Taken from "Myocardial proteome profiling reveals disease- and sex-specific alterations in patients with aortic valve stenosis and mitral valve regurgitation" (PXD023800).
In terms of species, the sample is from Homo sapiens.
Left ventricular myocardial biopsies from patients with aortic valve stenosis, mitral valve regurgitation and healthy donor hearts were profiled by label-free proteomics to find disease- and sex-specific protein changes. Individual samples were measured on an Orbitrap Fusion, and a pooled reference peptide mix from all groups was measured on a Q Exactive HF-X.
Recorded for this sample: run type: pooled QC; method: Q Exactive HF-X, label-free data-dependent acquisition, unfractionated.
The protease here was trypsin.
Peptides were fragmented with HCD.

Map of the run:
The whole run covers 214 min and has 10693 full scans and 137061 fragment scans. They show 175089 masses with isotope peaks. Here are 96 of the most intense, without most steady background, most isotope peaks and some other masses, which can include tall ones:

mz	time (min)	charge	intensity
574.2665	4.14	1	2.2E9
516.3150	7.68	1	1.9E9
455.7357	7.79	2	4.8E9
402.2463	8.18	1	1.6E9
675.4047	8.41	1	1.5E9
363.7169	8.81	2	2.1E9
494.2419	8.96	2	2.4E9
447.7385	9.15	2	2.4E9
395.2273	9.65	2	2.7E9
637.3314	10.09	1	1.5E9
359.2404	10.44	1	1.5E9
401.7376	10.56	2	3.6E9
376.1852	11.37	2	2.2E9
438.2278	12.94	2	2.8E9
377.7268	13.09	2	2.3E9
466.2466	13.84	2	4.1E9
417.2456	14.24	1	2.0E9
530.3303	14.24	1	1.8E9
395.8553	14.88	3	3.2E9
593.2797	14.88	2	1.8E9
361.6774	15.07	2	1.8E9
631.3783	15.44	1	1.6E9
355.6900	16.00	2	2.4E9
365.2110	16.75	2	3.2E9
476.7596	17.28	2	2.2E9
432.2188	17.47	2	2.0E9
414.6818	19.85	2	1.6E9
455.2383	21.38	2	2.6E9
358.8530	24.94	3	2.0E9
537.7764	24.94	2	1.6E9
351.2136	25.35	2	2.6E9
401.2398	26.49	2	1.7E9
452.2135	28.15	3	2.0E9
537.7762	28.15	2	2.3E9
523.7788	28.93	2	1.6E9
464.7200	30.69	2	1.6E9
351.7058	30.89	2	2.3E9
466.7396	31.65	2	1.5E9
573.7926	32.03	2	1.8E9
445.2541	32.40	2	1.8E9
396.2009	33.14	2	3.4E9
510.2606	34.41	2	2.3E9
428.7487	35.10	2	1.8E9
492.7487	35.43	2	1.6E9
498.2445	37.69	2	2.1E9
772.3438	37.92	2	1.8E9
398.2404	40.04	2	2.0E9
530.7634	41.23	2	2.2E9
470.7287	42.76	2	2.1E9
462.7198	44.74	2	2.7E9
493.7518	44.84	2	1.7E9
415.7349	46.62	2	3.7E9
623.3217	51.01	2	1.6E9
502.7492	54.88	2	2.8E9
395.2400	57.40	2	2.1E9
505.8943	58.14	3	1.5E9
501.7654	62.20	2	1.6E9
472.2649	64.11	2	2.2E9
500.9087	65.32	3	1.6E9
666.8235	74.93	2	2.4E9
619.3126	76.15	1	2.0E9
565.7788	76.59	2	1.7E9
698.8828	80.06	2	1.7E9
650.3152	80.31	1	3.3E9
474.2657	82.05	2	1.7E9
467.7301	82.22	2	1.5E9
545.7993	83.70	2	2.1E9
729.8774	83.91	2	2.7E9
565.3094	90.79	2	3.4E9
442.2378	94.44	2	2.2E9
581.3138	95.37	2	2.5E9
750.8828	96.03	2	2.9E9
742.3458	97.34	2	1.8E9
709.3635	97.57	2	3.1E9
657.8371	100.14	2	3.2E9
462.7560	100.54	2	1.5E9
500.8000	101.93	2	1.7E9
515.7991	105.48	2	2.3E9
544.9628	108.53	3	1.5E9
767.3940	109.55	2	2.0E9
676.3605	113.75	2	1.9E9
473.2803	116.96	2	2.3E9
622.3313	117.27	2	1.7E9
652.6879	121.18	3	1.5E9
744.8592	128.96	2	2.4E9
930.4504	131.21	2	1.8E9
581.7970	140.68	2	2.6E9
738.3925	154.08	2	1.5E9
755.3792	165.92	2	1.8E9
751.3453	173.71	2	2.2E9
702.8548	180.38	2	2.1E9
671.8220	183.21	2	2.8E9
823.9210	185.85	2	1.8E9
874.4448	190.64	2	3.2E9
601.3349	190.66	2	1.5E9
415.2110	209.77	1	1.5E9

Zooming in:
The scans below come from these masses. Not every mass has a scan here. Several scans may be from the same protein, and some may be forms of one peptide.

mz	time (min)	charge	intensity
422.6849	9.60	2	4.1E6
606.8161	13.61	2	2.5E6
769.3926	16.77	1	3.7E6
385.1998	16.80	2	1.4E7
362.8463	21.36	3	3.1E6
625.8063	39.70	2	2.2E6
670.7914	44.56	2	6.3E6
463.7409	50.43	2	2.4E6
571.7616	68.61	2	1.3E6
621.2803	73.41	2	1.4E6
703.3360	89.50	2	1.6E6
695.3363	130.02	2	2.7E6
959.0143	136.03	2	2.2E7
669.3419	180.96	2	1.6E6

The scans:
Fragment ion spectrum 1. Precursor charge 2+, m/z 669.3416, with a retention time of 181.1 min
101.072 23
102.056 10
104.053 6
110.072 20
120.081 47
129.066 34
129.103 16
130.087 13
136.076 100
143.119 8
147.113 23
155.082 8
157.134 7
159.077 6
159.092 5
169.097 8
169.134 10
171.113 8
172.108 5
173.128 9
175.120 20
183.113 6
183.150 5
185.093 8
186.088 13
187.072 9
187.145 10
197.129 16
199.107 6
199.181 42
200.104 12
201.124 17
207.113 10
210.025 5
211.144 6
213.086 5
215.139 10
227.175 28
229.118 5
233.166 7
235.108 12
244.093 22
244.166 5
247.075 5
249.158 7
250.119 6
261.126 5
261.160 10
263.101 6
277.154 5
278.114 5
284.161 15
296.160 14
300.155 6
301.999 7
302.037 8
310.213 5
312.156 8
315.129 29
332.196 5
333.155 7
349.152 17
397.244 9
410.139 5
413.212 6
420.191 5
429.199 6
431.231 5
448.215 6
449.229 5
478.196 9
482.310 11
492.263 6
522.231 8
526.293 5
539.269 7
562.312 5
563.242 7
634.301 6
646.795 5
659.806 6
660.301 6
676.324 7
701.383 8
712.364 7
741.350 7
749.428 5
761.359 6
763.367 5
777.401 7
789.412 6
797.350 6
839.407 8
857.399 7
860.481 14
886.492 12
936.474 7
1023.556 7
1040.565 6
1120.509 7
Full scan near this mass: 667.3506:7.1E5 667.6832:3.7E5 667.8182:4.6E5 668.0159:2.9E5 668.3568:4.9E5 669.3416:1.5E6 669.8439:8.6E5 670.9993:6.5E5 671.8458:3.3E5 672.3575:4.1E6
Potential peptides: no peptide assigned

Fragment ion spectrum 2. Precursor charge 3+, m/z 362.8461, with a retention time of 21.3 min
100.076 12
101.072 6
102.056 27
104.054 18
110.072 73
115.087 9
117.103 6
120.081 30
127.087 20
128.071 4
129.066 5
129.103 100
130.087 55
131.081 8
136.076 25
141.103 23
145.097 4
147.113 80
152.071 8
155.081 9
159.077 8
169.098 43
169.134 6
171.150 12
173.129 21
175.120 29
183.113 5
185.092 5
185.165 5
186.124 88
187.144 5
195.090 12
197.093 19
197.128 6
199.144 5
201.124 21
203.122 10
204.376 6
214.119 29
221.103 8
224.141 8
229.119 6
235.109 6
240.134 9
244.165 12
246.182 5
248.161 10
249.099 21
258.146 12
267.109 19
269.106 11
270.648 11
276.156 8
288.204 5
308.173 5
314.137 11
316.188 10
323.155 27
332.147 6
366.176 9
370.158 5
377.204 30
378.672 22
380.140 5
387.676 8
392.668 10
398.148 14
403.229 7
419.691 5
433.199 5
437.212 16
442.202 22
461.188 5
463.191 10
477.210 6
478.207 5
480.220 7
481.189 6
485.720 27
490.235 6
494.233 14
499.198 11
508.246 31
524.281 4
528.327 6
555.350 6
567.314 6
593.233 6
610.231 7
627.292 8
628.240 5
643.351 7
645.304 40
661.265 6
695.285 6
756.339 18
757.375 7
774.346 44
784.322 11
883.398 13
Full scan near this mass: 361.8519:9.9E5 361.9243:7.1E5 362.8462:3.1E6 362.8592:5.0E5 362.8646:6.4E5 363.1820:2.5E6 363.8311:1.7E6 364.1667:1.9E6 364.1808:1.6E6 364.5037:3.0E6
Potential peptides: {"VNVEHMTEK": "high, 99%"}
Source protein: ATP-dependent 6-phosphofructokinase, liver type (PFKL, P17858)
Fragment assignments:
102.056	E immonium
104.054	M immonium
110.072	H immonium
129.103	y1-H2O
130.087	y1-NH3
147.113	y1
186.124	a2
197.093	b2-NH3
201.124	int VE-CO
214.119	b2
229.119	int VE
249.099	int EH-H2O
258.146	y2-H2O
267.109	int EH
269.106	int HM
276.156	y2
323.155	y5 2+
366.176	int VEH
370.158	int HMT
377.204	y3
378.672	y6-H2O 2+
380.140	int EHM-H2O
387.676	y6 2+
398.148	int EHM
437.212	y7 2+
480.220	int NVEH
485.720	y8-NH3 2+
490.235	y4-H2O
494.233	y8 2+
499.198	int EHMT
508.246	y4
627.292	y5-H2O
645.304	y5
756.339	y6-H2O
774.346	y6

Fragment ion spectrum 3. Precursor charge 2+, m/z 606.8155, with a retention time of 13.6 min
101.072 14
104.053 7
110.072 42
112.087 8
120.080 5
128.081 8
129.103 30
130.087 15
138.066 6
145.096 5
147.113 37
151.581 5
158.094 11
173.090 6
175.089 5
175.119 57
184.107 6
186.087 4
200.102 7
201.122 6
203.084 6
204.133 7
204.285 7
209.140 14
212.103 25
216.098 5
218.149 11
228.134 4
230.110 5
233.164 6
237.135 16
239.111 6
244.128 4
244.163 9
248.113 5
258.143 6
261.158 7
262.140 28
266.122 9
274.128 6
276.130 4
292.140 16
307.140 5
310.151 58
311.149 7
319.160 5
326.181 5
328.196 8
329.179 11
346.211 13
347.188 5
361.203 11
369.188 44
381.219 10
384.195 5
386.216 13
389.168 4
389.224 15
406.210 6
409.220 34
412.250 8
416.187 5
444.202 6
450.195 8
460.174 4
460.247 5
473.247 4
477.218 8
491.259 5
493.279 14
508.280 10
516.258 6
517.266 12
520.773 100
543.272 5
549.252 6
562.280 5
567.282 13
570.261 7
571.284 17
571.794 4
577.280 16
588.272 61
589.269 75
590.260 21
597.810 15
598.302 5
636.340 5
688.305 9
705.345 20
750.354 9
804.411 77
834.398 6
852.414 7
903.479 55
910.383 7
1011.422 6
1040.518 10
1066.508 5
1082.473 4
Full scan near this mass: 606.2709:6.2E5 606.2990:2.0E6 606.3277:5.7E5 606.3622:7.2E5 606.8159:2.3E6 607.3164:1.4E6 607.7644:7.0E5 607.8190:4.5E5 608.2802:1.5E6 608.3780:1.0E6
Potential peptides: {"ATHVVQSEVDK": "high, 99%"}
Source protein: ELMO domain-containing protein 2 (ELMOD2, Q8IZ81)
Fragment assignments:
101.072	Q immonium
110.072	H immonium
129.103	y1-H2O
130.087	y1-NH3
145.096	a2
147.113	y1
173.090	b2
209.140	int HV-CO
216.098	int QS
228.134	int VQ
237.135	int HV
239.111	int TH
244.128	y2-H2O
262.140	y2
292.140	b3-H2O
310.151	b3
361.203	y3
409.220	b4
508.280	b5
520.773	y9 2+
562.280	y10-H2O 2+
577.280	y5
597.810	parent-H2O 2+
598.302	parent-NH3 2+
636.340	b6
688.305	y6-NH3
705.345	y6
804.411	y7
834.398	b8-H2O
852.414	b8
903.479	y8
1040.518	y9
1066.508	b10

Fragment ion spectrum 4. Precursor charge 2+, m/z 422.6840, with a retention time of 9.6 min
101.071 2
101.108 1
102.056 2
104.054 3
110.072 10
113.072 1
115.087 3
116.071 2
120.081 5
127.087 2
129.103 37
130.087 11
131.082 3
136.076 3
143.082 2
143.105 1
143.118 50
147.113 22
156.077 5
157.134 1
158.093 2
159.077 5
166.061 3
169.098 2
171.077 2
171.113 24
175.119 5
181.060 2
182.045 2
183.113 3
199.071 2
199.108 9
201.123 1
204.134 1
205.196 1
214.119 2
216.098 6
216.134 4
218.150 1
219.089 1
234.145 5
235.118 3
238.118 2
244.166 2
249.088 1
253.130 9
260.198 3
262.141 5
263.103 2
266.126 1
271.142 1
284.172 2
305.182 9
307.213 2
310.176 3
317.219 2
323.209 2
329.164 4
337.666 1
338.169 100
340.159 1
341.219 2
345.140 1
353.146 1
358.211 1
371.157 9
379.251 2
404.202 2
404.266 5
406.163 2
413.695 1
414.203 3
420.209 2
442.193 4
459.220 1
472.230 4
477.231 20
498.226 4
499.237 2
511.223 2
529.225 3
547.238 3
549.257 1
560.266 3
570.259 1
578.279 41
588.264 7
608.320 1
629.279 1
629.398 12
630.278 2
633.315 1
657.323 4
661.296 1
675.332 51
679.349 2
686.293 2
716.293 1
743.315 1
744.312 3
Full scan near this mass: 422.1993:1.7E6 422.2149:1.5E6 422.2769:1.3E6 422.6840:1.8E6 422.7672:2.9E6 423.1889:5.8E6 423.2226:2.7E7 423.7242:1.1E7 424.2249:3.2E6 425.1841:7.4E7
Potential peptides: {"TGGMSASPH": "fairly high, 85%"}
Source protein: Presequence protease, mitochondrial (PITRM1, Q5JRX3)
Fragment assignments:
104.054	M immonium
110.072	H immonium
131.082	a2
156.077	y1
159.077	b2
216.098	b3
235.118	y2-H2O
253.130	y2
340.159	y3
498.226	y5
686.293	y7
743.315	y8

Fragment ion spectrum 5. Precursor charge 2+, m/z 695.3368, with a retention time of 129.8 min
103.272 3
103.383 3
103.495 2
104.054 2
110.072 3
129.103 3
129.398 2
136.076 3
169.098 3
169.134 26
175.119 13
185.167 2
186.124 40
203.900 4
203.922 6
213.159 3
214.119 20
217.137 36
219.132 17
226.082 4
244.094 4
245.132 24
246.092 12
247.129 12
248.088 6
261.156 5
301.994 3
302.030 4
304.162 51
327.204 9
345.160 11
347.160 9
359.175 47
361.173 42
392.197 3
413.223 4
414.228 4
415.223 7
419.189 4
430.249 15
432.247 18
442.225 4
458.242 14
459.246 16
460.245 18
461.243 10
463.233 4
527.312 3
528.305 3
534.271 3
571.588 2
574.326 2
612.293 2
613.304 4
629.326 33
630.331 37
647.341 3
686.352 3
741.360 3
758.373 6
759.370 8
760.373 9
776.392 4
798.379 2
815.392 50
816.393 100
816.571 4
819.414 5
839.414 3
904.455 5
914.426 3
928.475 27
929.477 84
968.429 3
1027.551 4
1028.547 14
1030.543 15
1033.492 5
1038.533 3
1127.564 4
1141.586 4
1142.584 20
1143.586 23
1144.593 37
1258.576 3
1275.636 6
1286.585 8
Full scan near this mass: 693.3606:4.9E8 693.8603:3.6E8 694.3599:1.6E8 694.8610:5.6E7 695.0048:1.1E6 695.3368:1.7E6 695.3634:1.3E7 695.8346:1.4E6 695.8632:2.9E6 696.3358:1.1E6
Potential peptides: {"ENLEQEIAAMNK": "fairly high, 90%"}
Source protein: Mitofusin-2 (MFN2, O95140)
Fragment assignments:
104.054	M immonium
129.103	y1-H2O
226.082	b2-H2O
244.094	b2
261.156	y2
392.197	y3
463.233	y4
534.271	y5
630.331	y6-NH3
759.370	y7-NH3
776.392	y7
904.455	y8
1033.492	y9

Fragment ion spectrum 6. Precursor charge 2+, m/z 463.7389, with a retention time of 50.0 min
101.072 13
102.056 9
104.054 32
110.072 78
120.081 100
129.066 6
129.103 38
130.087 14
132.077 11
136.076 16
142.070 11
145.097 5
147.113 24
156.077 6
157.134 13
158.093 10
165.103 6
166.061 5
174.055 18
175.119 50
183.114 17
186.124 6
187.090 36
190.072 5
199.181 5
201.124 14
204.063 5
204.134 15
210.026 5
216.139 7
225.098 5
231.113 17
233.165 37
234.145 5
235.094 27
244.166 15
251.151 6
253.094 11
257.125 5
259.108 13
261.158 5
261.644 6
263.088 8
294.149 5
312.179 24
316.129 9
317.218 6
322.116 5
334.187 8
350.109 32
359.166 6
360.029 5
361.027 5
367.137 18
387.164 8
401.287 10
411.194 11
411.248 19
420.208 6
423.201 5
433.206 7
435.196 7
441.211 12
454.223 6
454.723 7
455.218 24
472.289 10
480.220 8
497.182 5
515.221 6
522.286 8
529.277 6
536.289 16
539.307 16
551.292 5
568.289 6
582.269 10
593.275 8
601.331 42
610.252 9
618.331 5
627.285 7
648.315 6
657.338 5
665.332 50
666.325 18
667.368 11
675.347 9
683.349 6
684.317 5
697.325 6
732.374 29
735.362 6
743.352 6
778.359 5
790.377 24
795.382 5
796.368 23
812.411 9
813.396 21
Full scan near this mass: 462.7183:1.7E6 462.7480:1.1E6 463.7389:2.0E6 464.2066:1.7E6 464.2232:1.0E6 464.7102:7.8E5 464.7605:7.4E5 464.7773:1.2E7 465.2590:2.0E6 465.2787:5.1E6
Potential peptides: {"GPGPGGGVSGGK": "medium, 70%"}
Source protein: Arf-GAP domain and FG repeat-containing protein 2 (AGFG2, O95081), if the peptide is right
Fragment assignments:
129.103	y1-H2O
130.087	y1-NH3
147.113	y1
186.124	y2-H2O
204.134	y2
261.158	y3
423.201	b6
455.218	parent-NH3 2+
480.220	b7
618.331	y8
648.315	b9-H2O
666.325	b9

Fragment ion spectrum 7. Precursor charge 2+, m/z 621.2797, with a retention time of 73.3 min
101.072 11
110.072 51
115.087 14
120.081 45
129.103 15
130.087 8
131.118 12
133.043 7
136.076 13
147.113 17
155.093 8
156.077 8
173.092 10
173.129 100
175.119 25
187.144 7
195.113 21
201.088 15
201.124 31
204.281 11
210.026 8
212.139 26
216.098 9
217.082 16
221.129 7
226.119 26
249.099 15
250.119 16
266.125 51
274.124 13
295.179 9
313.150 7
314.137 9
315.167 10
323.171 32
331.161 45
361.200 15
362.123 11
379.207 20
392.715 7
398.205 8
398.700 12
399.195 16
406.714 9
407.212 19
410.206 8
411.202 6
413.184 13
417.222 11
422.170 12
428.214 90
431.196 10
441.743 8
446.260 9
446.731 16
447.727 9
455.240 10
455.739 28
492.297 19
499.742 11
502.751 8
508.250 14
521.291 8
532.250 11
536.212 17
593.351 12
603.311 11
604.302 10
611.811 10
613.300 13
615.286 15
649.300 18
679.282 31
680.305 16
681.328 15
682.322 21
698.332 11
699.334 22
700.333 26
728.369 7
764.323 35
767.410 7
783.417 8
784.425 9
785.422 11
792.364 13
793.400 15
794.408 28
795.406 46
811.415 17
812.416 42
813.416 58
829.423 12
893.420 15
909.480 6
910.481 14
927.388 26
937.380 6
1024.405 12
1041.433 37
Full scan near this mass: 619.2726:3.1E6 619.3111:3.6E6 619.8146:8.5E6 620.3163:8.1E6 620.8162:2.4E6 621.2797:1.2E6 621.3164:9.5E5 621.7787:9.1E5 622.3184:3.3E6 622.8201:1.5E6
Potential peptides: {"SLNYDLNC[+57.0215]DK": "high, 99%"}
Source protein: Mitofusin-2 (MFN2, O95140)
Fragment assignments:
129.103	y1-H2O
130.087	y1-NH3
133.043	C(cam) immonium
136.076	Y immonium
147.113	y1
173.129	a2
201.124	b2
315.167	b3
422.170	y3
536.212	y4
649.300	y5
764.323	y6
927.388	y7
1024.405	y8-NH3
1041.433	y8

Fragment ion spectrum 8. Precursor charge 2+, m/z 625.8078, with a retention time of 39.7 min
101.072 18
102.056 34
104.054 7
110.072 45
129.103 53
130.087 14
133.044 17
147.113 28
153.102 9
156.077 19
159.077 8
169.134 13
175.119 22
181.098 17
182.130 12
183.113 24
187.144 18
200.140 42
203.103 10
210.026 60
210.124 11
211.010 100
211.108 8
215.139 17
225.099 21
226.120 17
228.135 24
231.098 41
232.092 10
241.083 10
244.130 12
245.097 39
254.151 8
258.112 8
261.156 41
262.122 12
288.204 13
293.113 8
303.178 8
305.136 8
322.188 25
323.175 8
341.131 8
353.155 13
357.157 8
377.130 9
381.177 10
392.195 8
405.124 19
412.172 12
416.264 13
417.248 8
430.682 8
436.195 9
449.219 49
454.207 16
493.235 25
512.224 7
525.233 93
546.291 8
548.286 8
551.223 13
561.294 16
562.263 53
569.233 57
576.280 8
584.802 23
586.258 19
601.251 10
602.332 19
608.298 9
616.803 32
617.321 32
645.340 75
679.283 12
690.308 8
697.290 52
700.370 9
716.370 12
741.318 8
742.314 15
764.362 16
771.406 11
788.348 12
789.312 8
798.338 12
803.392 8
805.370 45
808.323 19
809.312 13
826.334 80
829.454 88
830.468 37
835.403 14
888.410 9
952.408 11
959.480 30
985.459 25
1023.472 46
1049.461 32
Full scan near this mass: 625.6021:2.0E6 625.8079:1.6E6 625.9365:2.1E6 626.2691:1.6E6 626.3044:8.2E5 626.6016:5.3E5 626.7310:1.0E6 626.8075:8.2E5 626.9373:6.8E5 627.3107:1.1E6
Potential peptides: {"QVSTAM[+15.9949]AEEIR": "fairly high, 90%"}
Source protein: Mitofusin-2 (MFN2, O95140)
Fragment assignments:
101.072	a1
102.056	E immonium
104.054	M immonium
175.119	y1
200.140	a2
210.124	b2-H2O
211.108	b2-NH3
228.135	b2
288.204	y2
417.248	y3
546.291	y4
616.803	parent-H2O 2+
617.321	y5
700.370	y6-CH4SO
764.362	y6
771.406	y7-CH4SO
835.403	y7
959.480	y9-CH4SO
1023.472	y9
Probable second peptide in the scan: HSQTDQEPM[+15.9949]C[+57.0215]PVGMNK (3+), giving y1 147.113, b2 225.099, y2 261.156, b3 353.155, y3 392.195, y4 449.219, b4 454.207, y5 548.286, b5 569.233, y6 645.340, b6 697.290, y7 805.370, b7 826.334, y8 952.408, y9 1049.461

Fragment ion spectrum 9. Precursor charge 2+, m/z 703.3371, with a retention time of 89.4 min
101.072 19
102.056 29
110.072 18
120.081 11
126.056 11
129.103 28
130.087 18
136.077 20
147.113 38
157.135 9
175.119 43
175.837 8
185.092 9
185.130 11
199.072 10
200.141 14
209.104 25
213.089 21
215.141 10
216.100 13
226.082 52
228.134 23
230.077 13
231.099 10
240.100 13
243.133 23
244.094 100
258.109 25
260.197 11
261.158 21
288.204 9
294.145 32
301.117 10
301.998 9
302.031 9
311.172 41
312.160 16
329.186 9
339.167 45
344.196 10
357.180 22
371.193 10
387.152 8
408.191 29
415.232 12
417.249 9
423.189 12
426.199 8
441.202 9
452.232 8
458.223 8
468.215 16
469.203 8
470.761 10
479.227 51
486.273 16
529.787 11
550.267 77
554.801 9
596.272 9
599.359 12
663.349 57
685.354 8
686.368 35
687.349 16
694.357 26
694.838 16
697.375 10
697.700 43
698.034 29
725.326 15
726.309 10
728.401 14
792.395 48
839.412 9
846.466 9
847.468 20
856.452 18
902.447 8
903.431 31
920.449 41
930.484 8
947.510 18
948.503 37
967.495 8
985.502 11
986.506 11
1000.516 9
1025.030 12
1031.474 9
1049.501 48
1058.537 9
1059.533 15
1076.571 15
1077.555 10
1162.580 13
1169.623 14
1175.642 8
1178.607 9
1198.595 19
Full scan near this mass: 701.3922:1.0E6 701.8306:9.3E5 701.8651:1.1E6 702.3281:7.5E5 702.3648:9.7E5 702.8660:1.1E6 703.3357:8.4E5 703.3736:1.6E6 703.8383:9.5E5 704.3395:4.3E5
Against scan 5, this peptide measures about 16.00 Da heavier. The peaks in common include scan 5's b2 and y2. Moved by the same mass: scan 5's y3 to 408.191, y4 to 479.227, y5 to 550.267, y7 to 792.395, y8 to 920.449.
Potential peptides: {"ENLEQEIAAM[+15.9949]NK": "high, 99%"}
Source protein: Mitofusin-2 (MFN2, O95140)
Fragment assignments:
101.072	Q immonium
102.056	a1
129.103	y1-H2O
130.087	y1-NH3
147.113	y1
157.135	int IA-CO
185.130	int IA
200.141	int NL-CO
215.141	int LE-CO
216.100	a2
226.082	b2-H2O
228.134	int NL
240.100	int EQ-H2O
243.133	int LE
244.094	b2
258.109	int EQ
261.158	y2
329.186	a3
339.167	b3-H2O
344.196	y3-CH4SO
357.180	b3
371.193	int LEQ
387.152	int EQE
408.191	y3
415.232	y4-CH4SO
468.215	b4-H2O
479.227	y4
550.267	y5
596.272	b5-H2O
663.349	y6
728.401	y7-CH4SO
792.395	y7
856.452	y8-CH4SO
902.447	y8-H2O
903.431	y8-NH3
920.449	y8
985.502	y9-CH4SO
986.506	y9-CH4SO isotope
1031.474	y9-H2O
1049.501	y9
1162.580	y10

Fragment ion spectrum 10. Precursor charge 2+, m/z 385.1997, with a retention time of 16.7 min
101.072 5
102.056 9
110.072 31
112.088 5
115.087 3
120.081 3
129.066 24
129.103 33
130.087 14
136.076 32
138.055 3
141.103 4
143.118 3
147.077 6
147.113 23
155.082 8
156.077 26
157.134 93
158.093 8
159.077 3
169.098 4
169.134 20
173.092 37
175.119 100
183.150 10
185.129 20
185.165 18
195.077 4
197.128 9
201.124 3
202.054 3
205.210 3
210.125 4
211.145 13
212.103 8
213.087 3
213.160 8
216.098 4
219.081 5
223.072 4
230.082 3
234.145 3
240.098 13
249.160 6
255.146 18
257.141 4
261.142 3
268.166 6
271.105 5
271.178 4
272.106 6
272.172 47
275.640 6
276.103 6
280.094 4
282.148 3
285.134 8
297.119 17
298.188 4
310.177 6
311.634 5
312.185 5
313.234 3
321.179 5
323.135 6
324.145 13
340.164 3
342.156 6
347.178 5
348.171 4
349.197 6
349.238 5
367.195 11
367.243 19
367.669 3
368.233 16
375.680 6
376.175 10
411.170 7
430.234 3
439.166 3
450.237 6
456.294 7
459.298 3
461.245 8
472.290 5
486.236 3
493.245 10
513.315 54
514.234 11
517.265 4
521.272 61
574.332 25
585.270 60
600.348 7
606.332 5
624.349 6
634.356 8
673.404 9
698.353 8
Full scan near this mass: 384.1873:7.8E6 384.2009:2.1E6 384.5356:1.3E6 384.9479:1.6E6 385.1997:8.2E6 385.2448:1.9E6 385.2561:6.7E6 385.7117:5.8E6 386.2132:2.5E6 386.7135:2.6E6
Potential peptides: {"ALAM[+15.9949]GYK": "fairly high, 90%"}
Fragment assignments:
129.103	y1-H2O
130.087	y1-NH3
136.076	Y immonium
147.113	y1
157.134	a2
185.129	b2
276.103	int AM[+15.9949]G
310.177	y2
367.195	y3
439.166	int AM[+15.9949]GY
450.237	y4-CH4SO
514.234	y4
521.272	y5-CH4SO
585.270	y5
634.356	y6-CH4SO
698.353	y6

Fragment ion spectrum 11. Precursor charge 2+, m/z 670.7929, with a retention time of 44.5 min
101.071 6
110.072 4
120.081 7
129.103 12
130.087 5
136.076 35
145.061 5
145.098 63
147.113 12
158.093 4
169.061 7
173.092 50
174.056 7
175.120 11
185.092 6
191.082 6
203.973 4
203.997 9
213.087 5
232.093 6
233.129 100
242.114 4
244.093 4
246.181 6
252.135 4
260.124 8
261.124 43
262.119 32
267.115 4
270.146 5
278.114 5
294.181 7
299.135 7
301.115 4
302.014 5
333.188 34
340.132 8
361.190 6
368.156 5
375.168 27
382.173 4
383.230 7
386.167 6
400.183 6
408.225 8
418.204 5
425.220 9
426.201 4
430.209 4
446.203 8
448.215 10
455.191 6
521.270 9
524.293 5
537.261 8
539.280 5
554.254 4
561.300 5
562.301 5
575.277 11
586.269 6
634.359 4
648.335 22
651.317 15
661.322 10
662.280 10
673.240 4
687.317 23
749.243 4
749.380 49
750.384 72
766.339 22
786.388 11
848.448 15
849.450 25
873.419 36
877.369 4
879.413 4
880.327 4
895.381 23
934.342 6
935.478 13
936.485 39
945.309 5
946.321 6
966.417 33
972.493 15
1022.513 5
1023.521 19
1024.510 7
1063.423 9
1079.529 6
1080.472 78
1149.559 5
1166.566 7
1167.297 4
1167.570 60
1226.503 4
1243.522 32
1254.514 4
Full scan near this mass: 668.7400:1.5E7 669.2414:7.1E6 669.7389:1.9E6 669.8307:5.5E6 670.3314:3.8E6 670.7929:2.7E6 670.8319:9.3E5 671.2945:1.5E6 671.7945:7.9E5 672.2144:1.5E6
Potential peptides: {"PYNAEDNENFK": "high, 99%"}
Source protein: CXXC motif containing zinc binding protein (CZIB, Q9NWV4)
Fragment assignments:
120.081	F immonium
129.103	y1-H2O
130.087	y1-NH3
136.076	Y immonium
147.113	y1
233.129	a2
261.124	b2
294.181	y2
375.168	b3
408.225	y3
446.203	b4
537.261	y4
651.317	y5
662.280	parent-NH3 2+
673.240	b6-NH3
766.339	y6
877.369	y7-H2O
895.381	y7
966.417	y8
1063.423	y9-NH3
1080.472	y9
1226.503	y10-NH3
1243.522	y10

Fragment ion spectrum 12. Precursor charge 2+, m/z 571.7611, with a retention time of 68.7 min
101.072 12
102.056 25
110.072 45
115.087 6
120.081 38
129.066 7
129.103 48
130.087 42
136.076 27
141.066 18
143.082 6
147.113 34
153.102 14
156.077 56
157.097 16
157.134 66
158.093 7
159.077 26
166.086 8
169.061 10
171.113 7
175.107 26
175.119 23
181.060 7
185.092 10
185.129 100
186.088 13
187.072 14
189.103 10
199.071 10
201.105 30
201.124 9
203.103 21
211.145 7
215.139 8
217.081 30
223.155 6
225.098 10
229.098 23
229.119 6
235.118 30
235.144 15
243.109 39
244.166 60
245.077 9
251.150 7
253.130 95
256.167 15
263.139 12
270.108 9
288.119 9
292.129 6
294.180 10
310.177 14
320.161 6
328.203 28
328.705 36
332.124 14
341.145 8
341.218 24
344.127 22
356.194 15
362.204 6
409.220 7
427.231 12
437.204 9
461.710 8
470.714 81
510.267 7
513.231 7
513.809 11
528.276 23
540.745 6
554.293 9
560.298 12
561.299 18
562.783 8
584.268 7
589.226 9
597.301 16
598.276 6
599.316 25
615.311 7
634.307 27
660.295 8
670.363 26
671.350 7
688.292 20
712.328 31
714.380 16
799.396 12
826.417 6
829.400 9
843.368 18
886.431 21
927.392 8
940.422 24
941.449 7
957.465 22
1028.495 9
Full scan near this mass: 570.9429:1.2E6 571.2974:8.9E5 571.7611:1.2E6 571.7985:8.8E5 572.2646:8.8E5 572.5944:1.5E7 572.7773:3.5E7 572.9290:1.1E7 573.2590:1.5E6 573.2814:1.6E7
Potential peptides: {"TTPMDSTGVPH": "high, 99%"}
Source protein: Presequence protease, mitochondrial (PITRM1, Q5JRX3)
Fragment assignments:
110.072	H immonium
156.077	y1
175.107	a2
185.092	b2-H2O
203.103	b2
235.118	y2-H2O
253.130	y2
344.127	int PMD
409.220	y4
461.710	y9-H2O 2+
470.714	y9 2+
510.267	y5
589.226	int PMDSTG
597.301	y6
712.328	y7
843.368	y8
940.422	y9

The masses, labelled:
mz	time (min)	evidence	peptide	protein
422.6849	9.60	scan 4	TGGMSASPH	PITRM1
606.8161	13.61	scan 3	ATHVVQSEVDK	ELMOD2
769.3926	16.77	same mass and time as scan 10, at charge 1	ALAM[+15.9949]GYK	-
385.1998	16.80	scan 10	ALAM[+15.9949]GYK	-
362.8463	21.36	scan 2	VNVEHMTEK	PFKL
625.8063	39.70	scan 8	QVSTAM[+15.9949]AEEIR	MFN2
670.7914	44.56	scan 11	PYNAEDNENFK	CZIB
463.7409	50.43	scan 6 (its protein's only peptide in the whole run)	GPGPGGGVSGGK (uncertain)	AGFG2, if the peptide is right (rests on one peptide)
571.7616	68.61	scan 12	TTPMDSTGVPH	PITRM1
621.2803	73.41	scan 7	SLNYDLNC[+57.0215]DK	MFN2
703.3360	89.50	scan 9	ENLEQEIAAM[+15.9949]NK	MFN2
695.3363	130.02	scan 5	ENLEQEIAAMNK	MFN2
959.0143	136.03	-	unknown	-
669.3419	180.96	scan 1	unknown	-

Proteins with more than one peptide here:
- Scans 4 and 12: 2 peptides of Presequence protease, mitochondrial (PITRM1, Q5JRX3). These scans cover residues 94-104 and 643-651 of its 1037 residues.
- Scans 5, 7, 8 and 9: 3 peptides of Mitofusin-2 (MFN2, O95140). These scans cover residues 429-439, 523-532 and 708-719 of its 757 residues.